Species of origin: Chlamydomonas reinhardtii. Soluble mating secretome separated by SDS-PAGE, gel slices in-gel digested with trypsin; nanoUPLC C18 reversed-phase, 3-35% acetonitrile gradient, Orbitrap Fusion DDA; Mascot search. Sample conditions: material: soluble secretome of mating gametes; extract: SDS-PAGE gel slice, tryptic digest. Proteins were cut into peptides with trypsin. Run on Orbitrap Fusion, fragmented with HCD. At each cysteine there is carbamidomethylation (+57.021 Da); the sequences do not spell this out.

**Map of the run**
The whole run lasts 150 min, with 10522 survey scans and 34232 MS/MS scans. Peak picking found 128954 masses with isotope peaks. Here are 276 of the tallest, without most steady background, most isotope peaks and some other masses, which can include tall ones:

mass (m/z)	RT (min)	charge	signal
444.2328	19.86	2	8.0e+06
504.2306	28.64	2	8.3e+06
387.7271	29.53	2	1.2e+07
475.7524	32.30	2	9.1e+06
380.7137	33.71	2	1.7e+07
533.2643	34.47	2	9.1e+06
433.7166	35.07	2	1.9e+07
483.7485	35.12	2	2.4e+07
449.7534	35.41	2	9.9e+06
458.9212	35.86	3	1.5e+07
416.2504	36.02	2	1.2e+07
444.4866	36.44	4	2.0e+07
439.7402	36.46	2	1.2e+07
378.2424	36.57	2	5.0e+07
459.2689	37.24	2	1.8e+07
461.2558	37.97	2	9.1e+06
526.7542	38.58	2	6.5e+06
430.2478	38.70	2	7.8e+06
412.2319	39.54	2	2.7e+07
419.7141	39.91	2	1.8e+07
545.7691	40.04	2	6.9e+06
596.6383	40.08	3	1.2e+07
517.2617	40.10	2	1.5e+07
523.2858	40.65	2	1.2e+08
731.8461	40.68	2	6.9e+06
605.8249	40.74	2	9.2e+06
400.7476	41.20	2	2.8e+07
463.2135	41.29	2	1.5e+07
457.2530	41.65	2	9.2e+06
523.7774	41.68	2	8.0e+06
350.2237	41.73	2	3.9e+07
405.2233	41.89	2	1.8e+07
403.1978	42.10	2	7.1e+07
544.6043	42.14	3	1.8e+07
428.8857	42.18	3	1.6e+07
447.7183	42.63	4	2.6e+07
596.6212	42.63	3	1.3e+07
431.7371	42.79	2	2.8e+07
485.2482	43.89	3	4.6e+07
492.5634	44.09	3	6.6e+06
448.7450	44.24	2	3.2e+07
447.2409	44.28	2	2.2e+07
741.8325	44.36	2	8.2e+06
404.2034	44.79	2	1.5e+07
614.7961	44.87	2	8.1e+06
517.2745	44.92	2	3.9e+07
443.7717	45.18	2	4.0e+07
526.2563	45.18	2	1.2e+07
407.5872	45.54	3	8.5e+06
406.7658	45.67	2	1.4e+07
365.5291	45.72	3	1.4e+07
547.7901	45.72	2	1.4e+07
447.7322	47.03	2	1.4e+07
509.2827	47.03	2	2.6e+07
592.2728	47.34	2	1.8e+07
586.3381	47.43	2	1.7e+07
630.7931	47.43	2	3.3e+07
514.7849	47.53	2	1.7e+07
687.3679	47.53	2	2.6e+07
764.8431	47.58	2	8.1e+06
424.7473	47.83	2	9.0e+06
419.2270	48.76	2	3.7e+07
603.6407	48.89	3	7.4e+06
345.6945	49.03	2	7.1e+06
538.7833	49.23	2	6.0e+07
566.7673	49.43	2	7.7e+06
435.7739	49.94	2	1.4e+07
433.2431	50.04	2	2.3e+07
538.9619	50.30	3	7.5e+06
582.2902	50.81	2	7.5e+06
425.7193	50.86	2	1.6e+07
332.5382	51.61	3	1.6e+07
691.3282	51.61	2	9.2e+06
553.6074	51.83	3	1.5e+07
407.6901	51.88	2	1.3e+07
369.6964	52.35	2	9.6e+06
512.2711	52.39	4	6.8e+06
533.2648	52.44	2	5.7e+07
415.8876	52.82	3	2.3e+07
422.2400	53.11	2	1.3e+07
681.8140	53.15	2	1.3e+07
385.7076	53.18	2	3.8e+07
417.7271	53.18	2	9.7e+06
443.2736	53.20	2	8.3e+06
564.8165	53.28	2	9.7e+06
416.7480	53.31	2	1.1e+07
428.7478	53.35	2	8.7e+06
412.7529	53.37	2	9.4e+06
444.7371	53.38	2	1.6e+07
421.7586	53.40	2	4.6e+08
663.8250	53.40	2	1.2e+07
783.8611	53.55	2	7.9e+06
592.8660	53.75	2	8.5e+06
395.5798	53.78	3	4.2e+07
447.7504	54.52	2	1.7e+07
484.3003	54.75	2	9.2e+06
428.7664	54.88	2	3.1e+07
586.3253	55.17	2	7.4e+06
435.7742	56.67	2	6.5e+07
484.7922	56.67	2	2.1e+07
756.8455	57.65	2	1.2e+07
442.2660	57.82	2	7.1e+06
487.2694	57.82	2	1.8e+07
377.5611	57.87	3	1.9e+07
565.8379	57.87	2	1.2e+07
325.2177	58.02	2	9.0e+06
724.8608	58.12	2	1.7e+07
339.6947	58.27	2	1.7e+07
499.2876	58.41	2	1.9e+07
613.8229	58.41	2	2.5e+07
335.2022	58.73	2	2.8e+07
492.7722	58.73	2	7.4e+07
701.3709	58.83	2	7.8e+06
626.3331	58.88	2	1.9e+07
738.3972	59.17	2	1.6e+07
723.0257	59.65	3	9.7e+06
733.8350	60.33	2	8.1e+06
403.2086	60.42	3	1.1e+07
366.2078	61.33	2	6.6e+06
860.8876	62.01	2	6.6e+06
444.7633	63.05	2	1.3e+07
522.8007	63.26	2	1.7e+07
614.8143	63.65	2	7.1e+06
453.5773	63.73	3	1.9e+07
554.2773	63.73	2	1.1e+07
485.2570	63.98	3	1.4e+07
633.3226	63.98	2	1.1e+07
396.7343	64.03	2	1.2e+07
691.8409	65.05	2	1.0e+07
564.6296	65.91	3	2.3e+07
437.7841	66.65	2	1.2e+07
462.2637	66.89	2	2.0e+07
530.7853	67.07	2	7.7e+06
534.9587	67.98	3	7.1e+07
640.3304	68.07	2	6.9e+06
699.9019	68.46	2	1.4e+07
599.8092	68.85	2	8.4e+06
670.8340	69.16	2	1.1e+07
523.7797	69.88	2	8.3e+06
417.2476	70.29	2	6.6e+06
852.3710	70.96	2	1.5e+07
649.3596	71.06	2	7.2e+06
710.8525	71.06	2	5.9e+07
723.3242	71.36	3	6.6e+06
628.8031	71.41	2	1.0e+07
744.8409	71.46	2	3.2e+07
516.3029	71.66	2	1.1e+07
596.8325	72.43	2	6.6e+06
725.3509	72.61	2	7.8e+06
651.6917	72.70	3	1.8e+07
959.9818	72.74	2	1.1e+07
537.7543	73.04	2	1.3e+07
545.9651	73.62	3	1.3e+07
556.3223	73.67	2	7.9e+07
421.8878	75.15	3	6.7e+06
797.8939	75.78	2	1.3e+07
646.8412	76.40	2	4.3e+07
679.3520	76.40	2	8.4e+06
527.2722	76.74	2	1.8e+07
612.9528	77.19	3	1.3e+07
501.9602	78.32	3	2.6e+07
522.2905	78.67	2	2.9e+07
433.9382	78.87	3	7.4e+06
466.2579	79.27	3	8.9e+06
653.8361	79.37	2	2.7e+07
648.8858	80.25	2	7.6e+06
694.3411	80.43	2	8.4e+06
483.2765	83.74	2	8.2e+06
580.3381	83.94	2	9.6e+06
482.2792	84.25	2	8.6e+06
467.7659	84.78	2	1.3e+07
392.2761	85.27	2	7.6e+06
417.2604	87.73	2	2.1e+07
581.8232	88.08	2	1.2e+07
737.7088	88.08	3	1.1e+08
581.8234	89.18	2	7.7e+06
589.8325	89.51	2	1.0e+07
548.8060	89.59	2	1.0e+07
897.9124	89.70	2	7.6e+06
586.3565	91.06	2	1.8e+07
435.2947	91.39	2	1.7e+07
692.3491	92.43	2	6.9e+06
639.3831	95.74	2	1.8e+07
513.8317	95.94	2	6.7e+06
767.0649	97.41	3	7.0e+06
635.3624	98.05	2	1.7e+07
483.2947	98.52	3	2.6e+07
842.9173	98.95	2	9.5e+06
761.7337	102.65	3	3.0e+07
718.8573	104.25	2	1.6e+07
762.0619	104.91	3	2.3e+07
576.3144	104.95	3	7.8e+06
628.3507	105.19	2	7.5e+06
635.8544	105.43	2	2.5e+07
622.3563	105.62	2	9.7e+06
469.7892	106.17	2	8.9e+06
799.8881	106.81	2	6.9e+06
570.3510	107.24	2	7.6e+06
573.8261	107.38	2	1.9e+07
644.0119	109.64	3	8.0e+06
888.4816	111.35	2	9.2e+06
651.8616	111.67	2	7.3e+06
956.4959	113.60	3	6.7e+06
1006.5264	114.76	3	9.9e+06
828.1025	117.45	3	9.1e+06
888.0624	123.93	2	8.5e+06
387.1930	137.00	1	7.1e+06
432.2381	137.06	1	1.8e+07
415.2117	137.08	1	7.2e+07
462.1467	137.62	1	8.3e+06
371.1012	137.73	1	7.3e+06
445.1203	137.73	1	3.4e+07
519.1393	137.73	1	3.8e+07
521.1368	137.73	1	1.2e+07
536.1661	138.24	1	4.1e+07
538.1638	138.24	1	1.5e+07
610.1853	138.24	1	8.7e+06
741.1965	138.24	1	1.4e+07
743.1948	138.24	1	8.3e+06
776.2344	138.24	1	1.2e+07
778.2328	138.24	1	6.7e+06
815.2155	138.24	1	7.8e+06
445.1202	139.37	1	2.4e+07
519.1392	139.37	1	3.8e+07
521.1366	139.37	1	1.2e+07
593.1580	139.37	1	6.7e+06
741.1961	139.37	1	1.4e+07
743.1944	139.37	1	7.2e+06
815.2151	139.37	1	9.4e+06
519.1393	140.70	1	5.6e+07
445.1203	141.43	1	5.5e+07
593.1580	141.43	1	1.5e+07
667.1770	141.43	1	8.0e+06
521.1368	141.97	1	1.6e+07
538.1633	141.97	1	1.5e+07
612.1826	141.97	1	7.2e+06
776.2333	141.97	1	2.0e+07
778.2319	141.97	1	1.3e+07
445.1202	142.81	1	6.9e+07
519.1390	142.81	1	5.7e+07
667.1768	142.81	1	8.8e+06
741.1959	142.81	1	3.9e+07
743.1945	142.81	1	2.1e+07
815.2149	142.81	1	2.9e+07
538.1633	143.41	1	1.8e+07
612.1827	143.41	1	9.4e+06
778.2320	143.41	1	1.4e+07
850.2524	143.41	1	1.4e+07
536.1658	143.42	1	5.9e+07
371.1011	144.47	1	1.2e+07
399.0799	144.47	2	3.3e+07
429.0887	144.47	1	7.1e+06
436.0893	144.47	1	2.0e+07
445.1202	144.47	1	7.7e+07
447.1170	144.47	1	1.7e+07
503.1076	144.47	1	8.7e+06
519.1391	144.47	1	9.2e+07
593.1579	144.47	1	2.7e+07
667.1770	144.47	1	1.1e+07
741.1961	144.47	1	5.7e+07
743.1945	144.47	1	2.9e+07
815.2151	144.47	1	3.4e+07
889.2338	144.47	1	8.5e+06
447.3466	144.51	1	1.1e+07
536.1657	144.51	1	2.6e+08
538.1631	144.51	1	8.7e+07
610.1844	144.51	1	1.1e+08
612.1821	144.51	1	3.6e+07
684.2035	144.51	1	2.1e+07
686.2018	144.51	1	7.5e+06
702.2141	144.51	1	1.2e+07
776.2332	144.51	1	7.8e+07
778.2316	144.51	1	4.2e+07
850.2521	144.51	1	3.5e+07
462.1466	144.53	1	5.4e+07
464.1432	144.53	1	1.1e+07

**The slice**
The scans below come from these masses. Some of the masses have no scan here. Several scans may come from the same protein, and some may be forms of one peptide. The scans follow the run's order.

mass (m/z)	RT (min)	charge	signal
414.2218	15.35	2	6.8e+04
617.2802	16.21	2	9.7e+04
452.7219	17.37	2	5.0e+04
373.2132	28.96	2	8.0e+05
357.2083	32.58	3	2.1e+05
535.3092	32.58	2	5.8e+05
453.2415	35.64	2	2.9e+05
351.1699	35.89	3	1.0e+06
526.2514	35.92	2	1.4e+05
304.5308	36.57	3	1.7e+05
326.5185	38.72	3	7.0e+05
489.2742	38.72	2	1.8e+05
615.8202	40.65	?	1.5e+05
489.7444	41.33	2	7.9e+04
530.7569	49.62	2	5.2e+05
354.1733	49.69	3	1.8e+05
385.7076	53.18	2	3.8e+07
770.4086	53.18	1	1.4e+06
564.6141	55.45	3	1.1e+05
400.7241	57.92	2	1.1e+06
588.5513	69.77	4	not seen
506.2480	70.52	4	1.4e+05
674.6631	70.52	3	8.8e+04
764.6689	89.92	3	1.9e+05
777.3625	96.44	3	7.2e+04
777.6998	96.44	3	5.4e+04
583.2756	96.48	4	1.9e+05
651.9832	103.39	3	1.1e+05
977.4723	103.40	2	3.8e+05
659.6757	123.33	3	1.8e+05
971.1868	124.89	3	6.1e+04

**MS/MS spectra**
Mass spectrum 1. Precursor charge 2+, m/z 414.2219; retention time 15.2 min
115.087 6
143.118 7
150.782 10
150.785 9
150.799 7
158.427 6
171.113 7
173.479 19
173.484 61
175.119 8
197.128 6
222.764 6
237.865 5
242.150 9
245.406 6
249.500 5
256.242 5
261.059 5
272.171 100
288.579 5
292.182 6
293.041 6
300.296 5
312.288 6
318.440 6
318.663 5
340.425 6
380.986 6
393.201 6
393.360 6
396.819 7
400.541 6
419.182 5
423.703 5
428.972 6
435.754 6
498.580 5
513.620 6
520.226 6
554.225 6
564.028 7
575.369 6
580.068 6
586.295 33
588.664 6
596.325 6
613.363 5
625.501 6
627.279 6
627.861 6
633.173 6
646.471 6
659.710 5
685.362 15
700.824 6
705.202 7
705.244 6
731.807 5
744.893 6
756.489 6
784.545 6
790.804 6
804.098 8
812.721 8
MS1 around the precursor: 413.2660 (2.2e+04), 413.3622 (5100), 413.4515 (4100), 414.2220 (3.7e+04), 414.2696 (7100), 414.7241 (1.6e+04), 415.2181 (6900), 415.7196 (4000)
Fragment assignments: 115.09 a2 | 175.12 y1 | 242.15 b3 | 272.17 y2 | 586.30 y5 | 685.36 y6
Peptide call: AAVAQDPR (probable)

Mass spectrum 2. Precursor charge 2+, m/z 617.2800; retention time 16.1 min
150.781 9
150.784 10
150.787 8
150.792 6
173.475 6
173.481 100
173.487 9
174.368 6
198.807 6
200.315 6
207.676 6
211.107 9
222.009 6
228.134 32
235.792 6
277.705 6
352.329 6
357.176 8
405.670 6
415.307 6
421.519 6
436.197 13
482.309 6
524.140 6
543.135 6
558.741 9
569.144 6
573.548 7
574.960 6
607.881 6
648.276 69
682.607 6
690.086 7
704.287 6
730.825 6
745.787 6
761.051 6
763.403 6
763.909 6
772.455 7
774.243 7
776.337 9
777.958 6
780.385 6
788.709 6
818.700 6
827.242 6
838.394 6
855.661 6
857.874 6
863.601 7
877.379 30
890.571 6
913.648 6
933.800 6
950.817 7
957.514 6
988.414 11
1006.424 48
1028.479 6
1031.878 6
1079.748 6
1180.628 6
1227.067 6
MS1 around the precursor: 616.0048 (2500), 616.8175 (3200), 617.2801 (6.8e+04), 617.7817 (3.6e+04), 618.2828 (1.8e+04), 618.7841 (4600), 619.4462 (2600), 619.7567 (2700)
Fragment assignments: 211.11 b2-NH3 | 228.13 b2 | 357.18 b3 | 436.20 y3 | 558.74 y9-H2O++ | 648.28 y5 | 776.34 y6 | 877.38 y7 | 988.41 y8-H2O | 1006.42 y8
Peptide call: VQETQPDCTR (secure)

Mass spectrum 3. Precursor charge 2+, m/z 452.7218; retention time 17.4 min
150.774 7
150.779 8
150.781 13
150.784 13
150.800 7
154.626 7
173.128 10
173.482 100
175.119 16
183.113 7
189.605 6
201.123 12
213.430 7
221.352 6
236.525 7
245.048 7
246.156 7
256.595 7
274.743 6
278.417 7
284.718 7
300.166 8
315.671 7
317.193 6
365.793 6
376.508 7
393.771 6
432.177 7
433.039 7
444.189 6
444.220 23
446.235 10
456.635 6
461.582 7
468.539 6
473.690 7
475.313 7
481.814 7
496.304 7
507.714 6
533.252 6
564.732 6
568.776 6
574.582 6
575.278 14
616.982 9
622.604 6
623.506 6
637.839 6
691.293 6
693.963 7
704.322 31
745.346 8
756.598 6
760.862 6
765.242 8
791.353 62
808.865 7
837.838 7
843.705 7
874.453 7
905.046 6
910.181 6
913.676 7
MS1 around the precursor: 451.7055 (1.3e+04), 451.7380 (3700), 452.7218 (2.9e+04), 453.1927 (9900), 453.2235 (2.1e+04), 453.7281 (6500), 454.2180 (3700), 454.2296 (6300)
Fragment assignments: 173.13 a2 | 175.12 y1 | 183.11 b2-H2O | 201.12 b2 | 246.16 y2 | 300.17 y3-NH3 | 317.19 y3 | 446.24 y4 | 575.28 y5 | 704.32 y6 | 791.35 y7
Peptide call: ISEEEAAR (secure)

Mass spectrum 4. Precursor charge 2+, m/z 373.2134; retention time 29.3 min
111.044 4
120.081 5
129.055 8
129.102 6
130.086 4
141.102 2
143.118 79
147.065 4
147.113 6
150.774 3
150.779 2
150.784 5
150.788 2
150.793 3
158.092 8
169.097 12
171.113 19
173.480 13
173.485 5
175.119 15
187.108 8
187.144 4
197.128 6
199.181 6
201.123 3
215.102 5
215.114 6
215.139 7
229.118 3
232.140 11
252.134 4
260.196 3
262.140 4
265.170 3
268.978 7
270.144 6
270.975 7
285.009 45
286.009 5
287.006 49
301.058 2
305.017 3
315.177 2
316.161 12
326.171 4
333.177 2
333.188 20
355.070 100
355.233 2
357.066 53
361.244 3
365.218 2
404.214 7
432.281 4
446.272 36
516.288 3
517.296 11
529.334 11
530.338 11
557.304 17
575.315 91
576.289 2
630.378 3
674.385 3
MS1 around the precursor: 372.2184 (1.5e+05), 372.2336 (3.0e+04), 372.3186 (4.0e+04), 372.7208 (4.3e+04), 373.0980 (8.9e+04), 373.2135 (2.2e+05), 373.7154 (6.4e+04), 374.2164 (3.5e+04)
Fragment assignments: 143.12 a2 | 158.09 y1-NH3 | 171.11 b2 | 175.12 y1 | 215.11 y2-NH3 | 232.14 y2 | 315.18 y3-H2O | 316.16 y3-NH3 | 333.19 y3 | 446.27 y4 | 557.30 y5-H2O | 575.32 y5 | 674.39 y6
Peptide call: AVELTGR (secure)

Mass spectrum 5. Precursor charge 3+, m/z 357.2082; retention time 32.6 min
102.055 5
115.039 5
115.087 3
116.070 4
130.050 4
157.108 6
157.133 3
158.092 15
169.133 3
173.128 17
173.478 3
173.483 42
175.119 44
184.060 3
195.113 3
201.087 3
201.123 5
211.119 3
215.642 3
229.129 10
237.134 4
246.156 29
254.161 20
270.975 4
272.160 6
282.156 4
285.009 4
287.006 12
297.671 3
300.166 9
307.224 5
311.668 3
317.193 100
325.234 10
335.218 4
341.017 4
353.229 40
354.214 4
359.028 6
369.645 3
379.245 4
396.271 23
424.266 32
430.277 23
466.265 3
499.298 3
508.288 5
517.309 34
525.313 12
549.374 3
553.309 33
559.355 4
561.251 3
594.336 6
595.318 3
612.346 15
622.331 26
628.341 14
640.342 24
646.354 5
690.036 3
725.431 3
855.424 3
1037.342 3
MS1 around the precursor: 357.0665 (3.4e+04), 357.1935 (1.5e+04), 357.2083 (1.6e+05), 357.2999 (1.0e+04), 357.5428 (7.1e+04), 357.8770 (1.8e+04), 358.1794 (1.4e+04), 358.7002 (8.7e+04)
Fragment assignments: 102.06 imm E | 157.11 y1-H2O | 158.09 y1-NH3 | 173.13 internal SL-CO | 175.12 y1 | 201.09 internal AE | 201.12 internal SL | 215.64 y4++ | 229.13 y2-NH3 | 237.13 b2-NH3 | 246.16 y2 | 254.16 b2 | 272.16 internal SLA | 300.17 y3-NH3 | 311.67 b6-H2O++ | 317.19 y3 | 325.23 a3 | 335.22 b3-H2O | 353.23 b3 | 396.27 a4 | 424.27 b4 | 430.28 y4 | 499.30 y5-H2O | 517.31 y5 | 525.31 a5 | 553.31 b5 | 612.35 a6 | 622.33 b6-H2O | 628.34 y6-H2O | 640.34 b6 | 646.35 y6
Peptide call: RPVAESLAAR (secure)

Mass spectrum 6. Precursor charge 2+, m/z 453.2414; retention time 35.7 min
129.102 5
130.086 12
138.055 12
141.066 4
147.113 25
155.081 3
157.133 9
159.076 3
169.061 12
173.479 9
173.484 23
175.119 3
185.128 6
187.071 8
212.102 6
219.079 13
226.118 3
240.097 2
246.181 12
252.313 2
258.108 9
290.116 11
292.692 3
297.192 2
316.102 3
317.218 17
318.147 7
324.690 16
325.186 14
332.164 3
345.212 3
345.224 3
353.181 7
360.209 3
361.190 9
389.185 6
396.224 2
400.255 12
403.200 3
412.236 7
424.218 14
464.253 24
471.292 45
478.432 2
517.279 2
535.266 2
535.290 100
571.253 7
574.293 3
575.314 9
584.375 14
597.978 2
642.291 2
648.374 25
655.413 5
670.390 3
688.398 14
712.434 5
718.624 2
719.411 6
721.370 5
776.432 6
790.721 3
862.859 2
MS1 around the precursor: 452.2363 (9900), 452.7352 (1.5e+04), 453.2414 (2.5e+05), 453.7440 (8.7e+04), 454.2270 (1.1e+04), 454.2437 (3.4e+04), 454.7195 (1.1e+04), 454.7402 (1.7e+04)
Fragment assignments: 129.10 y1-H2O | 130.09 y1-NH3 | 147.11 y1 | 157.13 internal AL-CO | 159.08 a2 | 169.06 b2-H2O | 185.13 internal AL | 187.07 b2 | 219.08 internal AM(ox) | 240.10 b3-H2O | 246.18 y2 | 258.11 b3 | 290.12 internal AM(ox)A | 292.69 y6-CH4SO++ | 317.22 y3 | 318.15 internal M(ox)AV | 324.69 y6++ | 332.16 internal LAM(ox) | 353.18 b4-H2O | 360.21 y7++ | 389.19 internal AM(ox)AV | 400.26 y4-CH4SO | 403.20 internal ALAM(ox) | 424.22 b5-H2O | 464.25 y4 | 471.29 y5-CH4SO | 535.29 y5 | 571.25 b6-H2O | 584.38 y6-CH4SO | 642.29 b7-H2O | 648.37 y6 | 655.41 y7-CH4SO | 712.43 y8-CH4SO | 719.41 y7 | 776.43 y8
Peptide call: EGALAM(ox)AVK (secure)

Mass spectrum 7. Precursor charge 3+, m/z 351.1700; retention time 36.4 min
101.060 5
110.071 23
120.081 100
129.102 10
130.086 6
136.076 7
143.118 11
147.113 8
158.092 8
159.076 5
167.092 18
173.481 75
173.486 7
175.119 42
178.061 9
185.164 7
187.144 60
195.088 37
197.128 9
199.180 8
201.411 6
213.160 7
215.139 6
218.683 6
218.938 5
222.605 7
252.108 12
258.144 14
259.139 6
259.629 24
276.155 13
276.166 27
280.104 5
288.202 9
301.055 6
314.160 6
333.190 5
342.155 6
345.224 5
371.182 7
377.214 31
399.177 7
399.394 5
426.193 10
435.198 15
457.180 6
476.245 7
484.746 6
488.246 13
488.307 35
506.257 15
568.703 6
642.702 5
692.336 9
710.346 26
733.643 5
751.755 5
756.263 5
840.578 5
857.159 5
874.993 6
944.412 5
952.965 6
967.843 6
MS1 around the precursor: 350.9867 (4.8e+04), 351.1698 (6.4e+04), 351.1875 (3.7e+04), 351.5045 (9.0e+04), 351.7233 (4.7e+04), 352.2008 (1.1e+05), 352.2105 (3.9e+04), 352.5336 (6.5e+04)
Fragment assignments: 110.07 imm H | 120.08 imm F | 158.09 y1-NH3 | 175.12 y1 | 252.11 internal GHG | 259.14 y2-NH3 | 276.17 y2 | 314.16 a3 | 342.16 b3 | 371.18 a4 | 377.21 y3 | 399.18 b4 | 488.25 y4-H2O | 506.26 y4 | 692.34 y6-H2O | 710.35 y6
Peptide call: FGHGFETTR (secure)

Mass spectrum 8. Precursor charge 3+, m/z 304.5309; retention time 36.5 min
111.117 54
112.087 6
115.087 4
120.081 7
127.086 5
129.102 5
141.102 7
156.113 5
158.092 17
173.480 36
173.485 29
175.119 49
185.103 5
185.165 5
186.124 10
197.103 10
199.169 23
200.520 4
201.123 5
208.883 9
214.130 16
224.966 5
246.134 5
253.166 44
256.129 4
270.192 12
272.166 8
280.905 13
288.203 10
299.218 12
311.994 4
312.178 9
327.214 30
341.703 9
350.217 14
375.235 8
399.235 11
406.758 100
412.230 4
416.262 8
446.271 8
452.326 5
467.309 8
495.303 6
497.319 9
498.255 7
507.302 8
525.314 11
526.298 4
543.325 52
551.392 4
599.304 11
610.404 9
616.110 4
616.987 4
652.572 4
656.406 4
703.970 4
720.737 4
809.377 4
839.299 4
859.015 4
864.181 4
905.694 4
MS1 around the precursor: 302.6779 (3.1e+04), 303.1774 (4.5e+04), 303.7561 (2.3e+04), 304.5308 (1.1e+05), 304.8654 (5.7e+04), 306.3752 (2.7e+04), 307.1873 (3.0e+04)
Fragment assignments: 112.09 imm R-NH3 | 158.09 y1-NH3 | 175.12 y1 | 185.17 a2 | 256.13 internal PAS | 270.19 y2-H2O | 272.17 y5++ | 288.20 y2 | 341.70 y6-NH3++ | 350.22 y6++ | 375.24 y3 | 406.76 y7++ | 412.23 internal RPAS | 446.27 y4 | 525.31 y5-H2O | 526.30 y5-NH3 | 543.33 y5
Peptide call: VLRPASLR (secure)

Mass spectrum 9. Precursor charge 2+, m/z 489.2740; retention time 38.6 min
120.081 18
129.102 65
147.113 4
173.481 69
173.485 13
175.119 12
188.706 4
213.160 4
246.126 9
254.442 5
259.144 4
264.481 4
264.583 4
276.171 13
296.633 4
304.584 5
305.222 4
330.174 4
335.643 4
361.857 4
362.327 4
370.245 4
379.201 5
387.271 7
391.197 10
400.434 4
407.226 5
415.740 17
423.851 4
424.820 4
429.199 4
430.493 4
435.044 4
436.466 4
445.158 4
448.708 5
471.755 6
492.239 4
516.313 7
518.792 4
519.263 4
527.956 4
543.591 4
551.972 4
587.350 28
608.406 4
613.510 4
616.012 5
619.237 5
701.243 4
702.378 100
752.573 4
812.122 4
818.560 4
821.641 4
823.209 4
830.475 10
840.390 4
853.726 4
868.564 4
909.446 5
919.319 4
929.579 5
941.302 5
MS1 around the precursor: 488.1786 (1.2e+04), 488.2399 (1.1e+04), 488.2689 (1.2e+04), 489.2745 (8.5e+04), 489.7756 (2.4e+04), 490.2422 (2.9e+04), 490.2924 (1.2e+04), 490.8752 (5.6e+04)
Fragment assignments: 120.08 imm F | 175.12 y1 | 259.14 b2-NH3 | 276.17 b2 | 370.25 y3-NH3 | 387.27 y3 | 391.20 b3 | 407.23 y7-NH3++ | 415.74 y7++ | 429.20 internal DAEI | 516.31 y4 | 587.35 y5 | 702.38 y6 | 830.48 y7
Peptide call: FKDAEIVR (secure)

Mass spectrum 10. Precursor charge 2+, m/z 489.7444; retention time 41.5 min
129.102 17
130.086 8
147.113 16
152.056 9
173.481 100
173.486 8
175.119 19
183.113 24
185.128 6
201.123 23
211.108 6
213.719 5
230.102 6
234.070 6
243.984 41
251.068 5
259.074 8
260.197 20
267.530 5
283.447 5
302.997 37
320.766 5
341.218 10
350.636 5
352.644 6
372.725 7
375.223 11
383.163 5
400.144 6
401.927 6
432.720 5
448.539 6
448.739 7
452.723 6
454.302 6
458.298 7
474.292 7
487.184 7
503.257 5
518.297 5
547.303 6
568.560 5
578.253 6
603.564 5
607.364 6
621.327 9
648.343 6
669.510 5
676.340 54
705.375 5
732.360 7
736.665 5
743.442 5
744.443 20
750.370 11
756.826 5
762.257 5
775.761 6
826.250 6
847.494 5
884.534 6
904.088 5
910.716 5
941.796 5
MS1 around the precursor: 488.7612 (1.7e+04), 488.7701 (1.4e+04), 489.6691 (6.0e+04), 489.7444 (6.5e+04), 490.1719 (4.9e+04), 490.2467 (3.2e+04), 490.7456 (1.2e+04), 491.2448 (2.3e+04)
Fragment assignments: 129.10 y1-H2O | 130.09 y1-NH3 | 147.11 y1 | 201.12 a2 | 211.11 b2-H2O | 260.20 y2 | 375.22 y3 | 474.29 y4 | 487.18 b4-H2O | 621.33 y5 | 732.36 y6-H2O | 750.37 y6
Peptide call: EVEM(ox)VDIK (secure)

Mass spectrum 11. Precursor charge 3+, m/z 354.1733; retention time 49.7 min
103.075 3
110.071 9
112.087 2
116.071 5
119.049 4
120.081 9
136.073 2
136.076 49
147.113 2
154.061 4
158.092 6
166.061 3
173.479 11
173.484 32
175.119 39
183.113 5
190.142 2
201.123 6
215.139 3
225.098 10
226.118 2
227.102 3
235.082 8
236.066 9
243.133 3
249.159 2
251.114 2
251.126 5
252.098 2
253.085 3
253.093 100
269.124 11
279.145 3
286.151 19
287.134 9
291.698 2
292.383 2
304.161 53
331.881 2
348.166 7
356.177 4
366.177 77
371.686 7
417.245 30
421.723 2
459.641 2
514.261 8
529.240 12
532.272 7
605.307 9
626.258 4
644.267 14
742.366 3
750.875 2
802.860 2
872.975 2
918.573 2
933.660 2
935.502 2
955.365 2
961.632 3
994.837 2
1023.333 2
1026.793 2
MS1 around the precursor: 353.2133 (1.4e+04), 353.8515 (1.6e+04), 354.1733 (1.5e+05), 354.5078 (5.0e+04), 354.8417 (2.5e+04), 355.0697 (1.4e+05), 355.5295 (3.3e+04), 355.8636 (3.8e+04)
Fragment assignments: 110.07 imm H | 112.09 imm R-NH3 | 136.08 imm Y | 158.09 y1-NH3 | 175.12 y1 | 215.14 internal LE-CO | 225.10 a2 | 235.08 b2-H2O | 243.13 internal LE | 253.09 b2 | 286.15 y2-H2O | 287.13 y2-NH3 | 304.16 y2 | 366.18 b3 | 417.25 y3 | 514.26 y4-H2O | 529.24 b4 | 532.27 y4 | 626.26 b5-H2O | 644.27 b5
Peptide call: DHLYDLER (secure)

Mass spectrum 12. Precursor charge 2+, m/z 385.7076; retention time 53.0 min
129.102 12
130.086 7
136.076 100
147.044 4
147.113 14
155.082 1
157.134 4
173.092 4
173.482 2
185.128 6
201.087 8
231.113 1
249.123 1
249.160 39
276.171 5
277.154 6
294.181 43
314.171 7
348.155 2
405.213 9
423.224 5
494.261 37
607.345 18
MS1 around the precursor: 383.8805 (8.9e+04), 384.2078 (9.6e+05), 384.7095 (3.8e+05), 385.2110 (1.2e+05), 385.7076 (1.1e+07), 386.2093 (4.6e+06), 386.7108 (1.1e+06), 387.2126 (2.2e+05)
Fragment assignments: 129.10 y1-H2O | 130.09 y1-NH3 | 147.11 y1 | 276.17 y2-H2O | 277.15 y2-NH3 | 294.18 y2
Peptide call: KSSSSFK (probable)

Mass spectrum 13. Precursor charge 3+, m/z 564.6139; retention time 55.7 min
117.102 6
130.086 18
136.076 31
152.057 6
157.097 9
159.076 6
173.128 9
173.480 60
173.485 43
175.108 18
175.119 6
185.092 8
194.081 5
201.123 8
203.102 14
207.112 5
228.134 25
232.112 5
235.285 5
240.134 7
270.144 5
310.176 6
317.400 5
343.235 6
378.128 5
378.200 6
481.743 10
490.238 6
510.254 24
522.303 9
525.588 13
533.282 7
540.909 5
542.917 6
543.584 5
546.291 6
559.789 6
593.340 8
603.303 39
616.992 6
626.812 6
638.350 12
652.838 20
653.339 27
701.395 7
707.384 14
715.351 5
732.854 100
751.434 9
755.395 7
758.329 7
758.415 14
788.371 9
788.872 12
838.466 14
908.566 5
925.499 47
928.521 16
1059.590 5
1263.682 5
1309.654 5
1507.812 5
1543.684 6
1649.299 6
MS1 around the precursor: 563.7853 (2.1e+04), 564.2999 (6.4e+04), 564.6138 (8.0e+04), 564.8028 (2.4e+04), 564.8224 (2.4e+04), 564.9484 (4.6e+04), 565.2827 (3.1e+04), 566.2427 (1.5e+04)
Fragment assignments: 175.12 y1 | 228.13 b2 | 481.74 y8++ | 510.25 y9++ | 559.79 y10++ | 603.30 y11++ | 652.84 y12++ | 653.34 y12++ isotope | 732.85 y13++ | 788.37 y14-NH3++ | 788.87 y14-NH3++ isotope
Peptide call: VQCVSVGPGSFENRR (secure)
Probable co-eluting peptide: TTSSLTNIYK, 2+, precursor 564.30. Ions: 203.10 b2 | 310.18 y2 | 638.35 y5 | 751.43 y6 | 838.47 y7 | 925.50 y8

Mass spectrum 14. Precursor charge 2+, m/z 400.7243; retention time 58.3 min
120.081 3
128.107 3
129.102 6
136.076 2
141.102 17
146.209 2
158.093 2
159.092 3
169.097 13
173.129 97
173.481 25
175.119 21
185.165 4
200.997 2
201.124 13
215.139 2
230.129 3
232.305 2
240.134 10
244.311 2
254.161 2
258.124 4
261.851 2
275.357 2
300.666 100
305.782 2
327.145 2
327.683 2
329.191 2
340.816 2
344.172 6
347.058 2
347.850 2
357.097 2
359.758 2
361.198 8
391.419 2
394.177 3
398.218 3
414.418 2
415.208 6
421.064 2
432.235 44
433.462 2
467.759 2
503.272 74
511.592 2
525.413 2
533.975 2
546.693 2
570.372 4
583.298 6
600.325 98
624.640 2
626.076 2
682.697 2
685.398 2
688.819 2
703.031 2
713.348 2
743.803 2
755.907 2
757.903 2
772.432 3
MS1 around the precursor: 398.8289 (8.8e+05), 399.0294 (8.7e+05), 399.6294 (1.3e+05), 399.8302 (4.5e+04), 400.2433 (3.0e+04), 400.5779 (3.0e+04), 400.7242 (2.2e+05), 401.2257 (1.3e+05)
Fragment assignments: 141.10 internal PA-CO | 158.09 y1-NH3 | 159.09 imm W | 169.10 internal PA | 173.13 a2 | 175.12 y1 | 201.12 b2 | 230.13 internal AW-CO | 240.13 internal PAA | 258.12 internal AW | 300.67 y5++ | 344.17 y2-NH3 | 361.20 y2 | 415.21 y3-NH3 | 432.24 y3 | 503.27 y4 | 583.30 y5-NH3 | 600.33 y5
Peptide call: SLPAAWR (secure)

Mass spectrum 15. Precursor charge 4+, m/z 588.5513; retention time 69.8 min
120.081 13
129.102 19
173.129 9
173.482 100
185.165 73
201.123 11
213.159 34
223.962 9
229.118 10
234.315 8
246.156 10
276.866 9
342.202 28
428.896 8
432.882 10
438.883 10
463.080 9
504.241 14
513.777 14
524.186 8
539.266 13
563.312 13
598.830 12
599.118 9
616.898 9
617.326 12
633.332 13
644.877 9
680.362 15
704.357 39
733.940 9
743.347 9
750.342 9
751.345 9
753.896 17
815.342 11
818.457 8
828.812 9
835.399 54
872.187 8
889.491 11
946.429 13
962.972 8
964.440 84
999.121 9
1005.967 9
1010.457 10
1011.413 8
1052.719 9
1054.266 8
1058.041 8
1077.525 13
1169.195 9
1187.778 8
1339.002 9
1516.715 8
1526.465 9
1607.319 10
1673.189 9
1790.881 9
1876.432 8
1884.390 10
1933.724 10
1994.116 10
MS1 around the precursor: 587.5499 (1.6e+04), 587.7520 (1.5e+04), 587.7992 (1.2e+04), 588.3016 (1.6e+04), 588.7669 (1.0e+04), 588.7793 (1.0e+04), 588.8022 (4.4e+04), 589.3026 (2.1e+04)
Fragment assignments: 120.08 imm F | 173.13 a2 | 201.12 b2 | 513.78 y9++ | 563.31 y10++ | 598.83 y11++ | 633.33 y5 | 680.36 y12++ | 753.90 y13++ | 818.46 y7 | 889.49 y8
Peptide call: LSKEEAGEFYAVHAGKPFVDR isolated at M+1 (probable)

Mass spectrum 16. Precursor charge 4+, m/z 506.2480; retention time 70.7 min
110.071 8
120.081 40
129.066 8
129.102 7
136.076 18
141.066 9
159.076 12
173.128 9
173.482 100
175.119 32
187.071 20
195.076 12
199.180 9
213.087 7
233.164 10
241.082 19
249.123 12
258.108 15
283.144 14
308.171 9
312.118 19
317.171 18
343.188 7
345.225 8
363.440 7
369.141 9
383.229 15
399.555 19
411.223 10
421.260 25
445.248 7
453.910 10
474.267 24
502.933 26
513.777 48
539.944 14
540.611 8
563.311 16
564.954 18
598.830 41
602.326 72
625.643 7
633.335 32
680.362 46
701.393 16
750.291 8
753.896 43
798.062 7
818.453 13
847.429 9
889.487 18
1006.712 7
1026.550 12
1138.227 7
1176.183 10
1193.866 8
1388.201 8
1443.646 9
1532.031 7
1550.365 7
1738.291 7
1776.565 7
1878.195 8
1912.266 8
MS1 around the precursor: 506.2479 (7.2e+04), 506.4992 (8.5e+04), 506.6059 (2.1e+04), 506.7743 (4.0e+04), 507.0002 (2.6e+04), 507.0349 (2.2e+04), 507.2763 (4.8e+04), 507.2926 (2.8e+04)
Fragment assignments: 110.07 imm H | 120.08 imm F | 129.07 internal AG | 136.08 imm Y | 159.08 internal GE-CO | 175.12 y1 | 187.07 internal GE | 241.08 b2-H2O | 258.11 internal EAG | 308.17 internal AVH | 312.12 b3-H2O | 317.17 y5++ | 369.14 b4-H2O | 399.56 y11+++ | 445.25 y8++ | 453.91 y12+++ | 502.93 y13+++ | 513.78 y9++ | 563.31 y10++ | 564.95 y15+++ | 598.83 y11++ | 633.34 y5 | 680.36 y12++ | 753.90 y13++ | 818.45 y7 | 889.49 y8 | 1026.55 y9
Peptide call: EEAGEFYAVHAGKPFVDR (secure)

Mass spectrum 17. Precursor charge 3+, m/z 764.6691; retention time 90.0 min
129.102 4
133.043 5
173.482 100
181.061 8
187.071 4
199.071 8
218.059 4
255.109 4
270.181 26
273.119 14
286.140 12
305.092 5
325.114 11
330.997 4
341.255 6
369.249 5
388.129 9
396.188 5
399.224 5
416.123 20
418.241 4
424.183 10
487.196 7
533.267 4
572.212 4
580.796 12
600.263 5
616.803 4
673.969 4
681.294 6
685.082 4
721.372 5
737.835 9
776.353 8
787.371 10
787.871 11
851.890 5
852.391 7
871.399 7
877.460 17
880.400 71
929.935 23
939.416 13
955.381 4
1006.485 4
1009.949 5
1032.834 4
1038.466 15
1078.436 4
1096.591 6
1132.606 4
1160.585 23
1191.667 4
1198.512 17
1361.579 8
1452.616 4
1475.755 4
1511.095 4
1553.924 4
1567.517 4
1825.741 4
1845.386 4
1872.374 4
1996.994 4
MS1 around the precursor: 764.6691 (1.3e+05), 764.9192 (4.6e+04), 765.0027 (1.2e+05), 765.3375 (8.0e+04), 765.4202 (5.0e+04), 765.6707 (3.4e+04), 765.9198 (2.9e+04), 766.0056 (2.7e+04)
Fragment assignments: 129.10 y1-H2O | 133.04 imm C(cam) | 199.07 b2-H2O | 286.14 internal VGE | 305.09 internal SGC | 399.22 internal GEVL | 416.12 b4-H2O | 418.24 y3 | 533.27 y4 | 572.21 b6-H2O | 681.29 y10++ | 737.84 y11++ | 776.35 y6 | 787.37 y12++ | 787.87 y12++ isotope | 851.89 y13++ | 852.39 y13++ isotope | 871.40 y14-H2O++ | 880.40 y14++ | 929.94 y15++ | 939.42 y7 | 1009.95 y16++ | 1198.51 y9 | 1361.58 y10
Peptide call: ESGCVGEVLYCVYQDDRDK (secure)

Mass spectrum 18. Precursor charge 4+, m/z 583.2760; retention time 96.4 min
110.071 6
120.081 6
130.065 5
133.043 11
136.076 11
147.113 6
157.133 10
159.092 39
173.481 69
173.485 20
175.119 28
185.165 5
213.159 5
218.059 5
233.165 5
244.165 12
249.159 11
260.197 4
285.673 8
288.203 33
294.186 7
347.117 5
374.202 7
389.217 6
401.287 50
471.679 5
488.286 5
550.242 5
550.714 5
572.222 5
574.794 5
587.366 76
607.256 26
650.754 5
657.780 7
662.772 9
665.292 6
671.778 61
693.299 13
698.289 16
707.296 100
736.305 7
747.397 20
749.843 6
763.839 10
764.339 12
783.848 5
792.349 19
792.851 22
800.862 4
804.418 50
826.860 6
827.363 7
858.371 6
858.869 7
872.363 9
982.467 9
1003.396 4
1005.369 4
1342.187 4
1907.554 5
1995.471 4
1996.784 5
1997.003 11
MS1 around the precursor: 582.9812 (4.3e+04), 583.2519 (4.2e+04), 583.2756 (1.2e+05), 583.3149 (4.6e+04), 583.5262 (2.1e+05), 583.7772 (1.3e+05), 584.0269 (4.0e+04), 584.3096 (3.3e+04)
Fragment assignments: 110.07 imm H | 120.08 imm F | 133.04 imm C(cam) | 159.09 imm W | 175.12 y1 | 218.06 internal GC | 244.17 a3 | 285.67 y4-NH3++ | 288.20 y2 | 294.19 y4++ | 347.12 internal CW | 374.20 y5++ | 401.29 y3 | 587.37 y4 | 607.26 b11++ | 662.77 b12-H2O++ | 671.78 b12++ | 698.29 b13-H2O++ | 707.30 b13++ | 747.40 y5 | 763.84 b14++ | 764.34 b14++ isotope | 792.35 b15++ | 792.85 b15++ isotope | 804.42 y6 | 872.36 b16++
Peptide call: IGTHSGTFHCDEALGCWLLR (probable)

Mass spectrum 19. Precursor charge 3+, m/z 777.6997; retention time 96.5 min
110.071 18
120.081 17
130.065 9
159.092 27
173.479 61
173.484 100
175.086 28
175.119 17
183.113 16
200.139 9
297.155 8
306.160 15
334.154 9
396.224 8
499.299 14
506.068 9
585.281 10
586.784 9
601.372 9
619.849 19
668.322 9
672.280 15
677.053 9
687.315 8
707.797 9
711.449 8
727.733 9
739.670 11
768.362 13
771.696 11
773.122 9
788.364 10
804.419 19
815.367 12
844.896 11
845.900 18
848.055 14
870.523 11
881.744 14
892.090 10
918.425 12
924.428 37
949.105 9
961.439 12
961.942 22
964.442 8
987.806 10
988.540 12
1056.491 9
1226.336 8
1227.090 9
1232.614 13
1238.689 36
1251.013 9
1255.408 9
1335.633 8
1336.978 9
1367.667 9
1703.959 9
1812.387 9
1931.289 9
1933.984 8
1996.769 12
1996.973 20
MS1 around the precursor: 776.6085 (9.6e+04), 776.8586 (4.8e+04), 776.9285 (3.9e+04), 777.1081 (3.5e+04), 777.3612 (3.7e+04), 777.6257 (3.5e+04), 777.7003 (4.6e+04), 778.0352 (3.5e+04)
Fragment assignments: 110.07 imm H | 120.08 imm F | 159.09 imm W | 175.12 y1 | 739.67 y19+++ | 771.70 parent-NH3+++ | 804.42 y6 | 961.44 y16++ | 961.94 y16++ isotope | 988.54 y8 | 1232.61 y10
Peptide call: IGTHSGTFHCDEALGCWLLR isolated at M+1 (probable)

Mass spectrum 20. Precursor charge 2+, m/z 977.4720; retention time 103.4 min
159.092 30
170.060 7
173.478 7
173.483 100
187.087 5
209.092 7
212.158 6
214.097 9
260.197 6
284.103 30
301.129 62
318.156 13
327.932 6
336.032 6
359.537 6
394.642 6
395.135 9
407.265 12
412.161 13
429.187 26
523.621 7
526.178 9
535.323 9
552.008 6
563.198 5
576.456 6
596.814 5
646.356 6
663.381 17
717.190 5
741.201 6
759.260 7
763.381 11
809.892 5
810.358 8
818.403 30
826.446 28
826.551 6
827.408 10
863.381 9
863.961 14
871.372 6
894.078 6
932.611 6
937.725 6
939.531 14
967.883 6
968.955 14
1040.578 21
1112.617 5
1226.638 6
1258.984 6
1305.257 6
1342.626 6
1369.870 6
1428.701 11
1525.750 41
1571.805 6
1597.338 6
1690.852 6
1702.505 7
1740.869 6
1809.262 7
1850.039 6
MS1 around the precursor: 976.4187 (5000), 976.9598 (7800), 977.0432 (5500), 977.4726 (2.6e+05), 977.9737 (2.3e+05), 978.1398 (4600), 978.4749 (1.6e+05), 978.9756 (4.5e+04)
Fragment assignments: 159.09 imm W | 260.20 y2 | 284.10 b2-NH3 | 301.13 b2 | 407.27 y3 | 412.16 b3-NH3 | 429.19 b3 | 535.32 y4 | 646.36 y5-NH3 | 663.38 y5 | 763.38 y13++ | 818.40 y14-H2O++ | 826.45 y6 | 827.41 y14++ | 939.53 y7 | 968.96 parent-NH3++ | 1040.58 y8 | 1226.64 y10 | 1428.70 y12 | 1525.75 y13
Peptide call: WNQPSDDATLYQQFLK (secure)

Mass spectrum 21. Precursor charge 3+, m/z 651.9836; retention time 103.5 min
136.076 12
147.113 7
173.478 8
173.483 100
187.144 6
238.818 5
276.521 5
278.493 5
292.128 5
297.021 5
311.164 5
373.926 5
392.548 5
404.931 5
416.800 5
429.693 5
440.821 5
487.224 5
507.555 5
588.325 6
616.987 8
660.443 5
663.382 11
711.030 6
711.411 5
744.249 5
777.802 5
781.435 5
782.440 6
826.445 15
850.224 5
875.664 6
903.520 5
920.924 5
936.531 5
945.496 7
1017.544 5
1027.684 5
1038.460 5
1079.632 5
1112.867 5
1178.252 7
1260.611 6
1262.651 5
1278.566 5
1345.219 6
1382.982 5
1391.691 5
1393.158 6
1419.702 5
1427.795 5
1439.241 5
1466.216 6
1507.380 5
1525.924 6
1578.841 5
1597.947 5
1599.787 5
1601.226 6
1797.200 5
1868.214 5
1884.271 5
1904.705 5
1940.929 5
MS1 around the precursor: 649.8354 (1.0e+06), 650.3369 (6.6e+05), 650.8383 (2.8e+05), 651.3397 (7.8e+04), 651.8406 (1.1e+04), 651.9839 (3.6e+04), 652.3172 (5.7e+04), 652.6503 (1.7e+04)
Fragment assignments: 136.08 imm Y | 147.11 y1 | 663.38 y5 | 826.45 y6
Peptide call: WNQPSDDATLYQQFLK (uncertain)

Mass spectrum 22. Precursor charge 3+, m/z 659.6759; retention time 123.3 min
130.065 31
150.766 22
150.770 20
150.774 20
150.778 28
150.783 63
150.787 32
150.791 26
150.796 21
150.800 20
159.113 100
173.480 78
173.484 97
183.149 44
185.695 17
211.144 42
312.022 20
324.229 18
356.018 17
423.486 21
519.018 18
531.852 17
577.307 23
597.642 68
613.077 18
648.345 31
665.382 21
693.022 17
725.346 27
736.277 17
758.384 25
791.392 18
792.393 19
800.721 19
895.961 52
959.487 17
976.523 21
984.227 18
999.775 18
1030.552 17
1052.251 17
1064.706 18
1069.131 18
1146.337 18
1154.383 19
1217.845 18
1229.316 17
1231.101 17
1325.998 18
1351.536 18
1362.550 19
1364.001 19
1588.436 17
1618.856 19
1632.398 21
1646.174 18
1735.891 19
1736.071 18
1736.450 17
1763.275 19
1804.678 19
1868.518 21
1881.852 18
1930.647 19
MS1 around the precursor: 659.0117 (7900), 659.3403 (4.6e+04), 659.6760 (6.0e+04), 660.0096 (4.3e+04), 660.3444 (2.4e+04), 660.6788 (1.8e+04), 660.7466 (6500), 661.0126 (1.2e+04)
Fragment assignments: no ion series assigned
Peptide call: no confident match

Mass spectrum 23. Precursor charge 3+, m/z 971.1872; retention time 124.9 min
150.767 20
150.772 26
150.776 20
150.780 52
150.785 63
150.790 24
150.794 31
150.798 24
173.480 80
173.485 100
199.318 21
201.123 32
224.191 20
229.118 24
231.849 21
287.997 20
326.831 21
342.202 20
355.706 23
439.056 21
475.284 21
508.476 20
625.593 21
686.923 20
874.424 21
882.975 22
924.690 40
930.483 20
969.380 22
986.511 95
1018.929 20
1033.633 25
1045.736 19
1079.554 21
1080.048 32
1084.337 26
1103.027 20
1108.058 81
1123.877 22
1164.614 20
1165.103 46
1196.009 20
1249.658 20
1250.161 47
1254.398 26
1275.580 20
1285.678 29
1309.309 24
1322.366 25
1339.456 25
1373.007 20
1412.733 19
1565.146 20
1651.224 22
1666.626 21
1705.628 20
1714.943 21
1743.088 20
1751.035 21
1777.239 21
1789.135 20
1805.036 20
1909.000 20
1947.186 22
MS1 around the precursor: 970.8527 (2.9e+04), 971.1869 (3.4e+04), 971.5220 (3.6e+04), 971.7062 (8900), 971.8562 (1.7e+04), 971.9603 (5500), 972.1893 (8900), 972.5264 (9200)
Fragment assignments: 201.12 a2 | 229.12 b2 | 342.20 b3 | 986.51 y16++ | 1079.55 y17++ | 1080.05 y17++ isotope | 1108.06 y18++ | 1164.61 y19++ | 1249.66 y21++ | 1250.16 y21++ isotope | 1412.73 y11
Peptide call: EVLAGLLGWPLDHPELETVYLQVYR isolated at M+1 (favoured)

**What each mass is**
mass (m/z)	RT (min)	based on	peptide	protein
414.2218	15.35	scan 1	AAVAQDPR	Ubiquitin receptor RAD23 (A0A2K3DGX6)
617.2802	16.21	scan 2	VQETQPDCTR	Ubiquitin receptor RAD23 (A0A2K3DGX6)
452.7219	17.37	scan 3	ISEEEAAR	LsmAD domain-containing protein (A0A2K3E8H7)
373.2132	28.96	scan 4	AVELTGR	Metal-dependent protein hydrolase (A0A2K3E3H5)
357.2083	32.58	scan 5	RPVAESLAAR	Metal-dependent protein hydrolase (A0A2K3E3H5)
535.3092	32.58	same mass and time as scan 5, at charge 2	RPVAESLAAR	Metal-dependent protein hydrolase (A0A2K3E3H5)
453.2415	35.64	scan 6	EGALAM(ox)AVK	Metal-dependent protein hydrolase (A0A2K3E3H5)
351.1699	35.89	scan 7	FGHGFETTR	Metal-dependent protein hydrolase (A0A2K3E3H5)
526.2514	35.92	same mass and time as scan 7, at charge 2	FGHGFETTR	Metal-dependent protein hydrolase (A0A2K3E3H5)
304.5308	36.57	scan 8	VLRPASLR	Nucleoside diphosphate kinase (A8JGW5)
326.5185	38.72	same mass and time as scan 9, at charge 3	FKDAEIVR	Metal-dependent protein hydrolase (A0A2K3E3H5)
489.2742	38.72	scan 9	FKDAEIVR	Metal-dependent protein hydrolase (A0A2K3E3H5)
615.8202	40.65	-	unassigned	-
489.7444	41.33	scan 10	EVEM(ox)VDIK	Nucleoside diphosphate kinase (A8JGW5)
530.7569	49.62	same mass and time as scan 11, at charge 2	DHLYDLER	Metal-dependent protein hydrolase (A0A2K3E3H5)
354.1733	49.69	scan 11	DHLYDLER	Metal-dependent protein hydrolase (A0A2K3E3H5)
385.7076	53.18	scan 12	KSSSSFK	LsmAD domain-containing protein (A0A2K3E8H7)
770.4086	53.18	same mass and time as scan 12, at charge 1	KSSSSFK	LsmAD domain-containing protein (A0A2K3E8H7)
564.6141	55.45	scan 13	VQCVSVGPGSFENRR	Metal-dependent protein hydrolase (A0A2K3E3H5)
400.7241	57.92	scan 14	SLPAAWR	Metal-dependent protein hydrolase (A0A2K3E3H5)
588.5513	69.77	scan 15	LSKEEAGEFYAVHAGKPFVDR isolated at M+1	Nucleoside diphosphate kinase (A8JGW5)
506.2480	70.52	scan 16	EEAGEFYAVHAGKPFVDR	Nucleoside diphosphate kinase (A8JGW5)
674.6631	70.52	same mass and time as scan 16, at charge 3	EEAGEFYAVHAGKPFVDR	Nucleoside diphosphate kinase (A8JGW5)
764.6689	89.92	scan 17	ESGCVGEVLYCVYQDDRDK	Metal-dependent protein hydrolase (A0A2K3E3H5)
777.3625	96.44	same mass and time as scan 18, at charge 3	IGTHSGTFHCDEALGCWLLR	Metal-dependent protein hydrolase (A0A2K3E3H5)
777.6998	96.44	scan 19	IGTHSGTFHCDEALGCWLLR isolated at M+1	Metal-dependent protein hydrolase (A0A2K3E3H5)
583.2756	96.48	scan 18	IGTHSGTFHCDEALGCWLLR	Metal-dependent protein hydrolase (A0A2K3E3H5)
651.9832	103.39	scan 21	WNQPSDDATLYQQFLK (uncertain)	Metal-dependent protein hydrolase (A0A2K3E3H5), if the peptide is right
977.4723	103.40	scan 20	WNQPSDDATLYQQFLK	Metal-dependent protein hydrolase (A0A2K3E3H5)
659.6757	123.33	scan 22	unassigned	-
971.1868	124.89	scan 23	EVLAGLLGWPLDHPELETVYLQVYR isolated at M+1 (uncertain)	Metal-dependent protein hydrolase (A0A2K3E3H5), if the peptide is right

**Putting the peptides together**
- Scans 1 and 2: 2 peptides of Ubiquitin receptor RAD23 (CHLRE_08g366400v5, A0A2K3DGX6). These scans cover residues 30-39 and 281-288 of its 408 residues.
- Scans 3 and 12: 2 peptides of LsmAD domain-containing protein (CHLRE_01g063997v5, A0A2K3E8H7). These scans cover residues 226-233 and 503-509 of its 1153 residues.
- Scans 4, 5, 6, 7, 9, 11, 13, 14, 17, 18, 19 and 20: 11 peptides of Metal-dependent protein hydrolase (CHLRE_02g118900v5, A0A2K3E3H5). These scans cover residues 4-23, 28-35, 73-81, 162-184, 202-211, 231-257, 261-282 and 314-322 of its 327 residues. Scans 21 and 23 may belong here too.
- Scans 8, 10, 15 and 16: 4 peptides of Nucleoside diphosphate kinase (CHLRE_12g558700v5, A8JGW5). These scans cover residues 34-41, 128-148 and 337-344 of its 380 residues.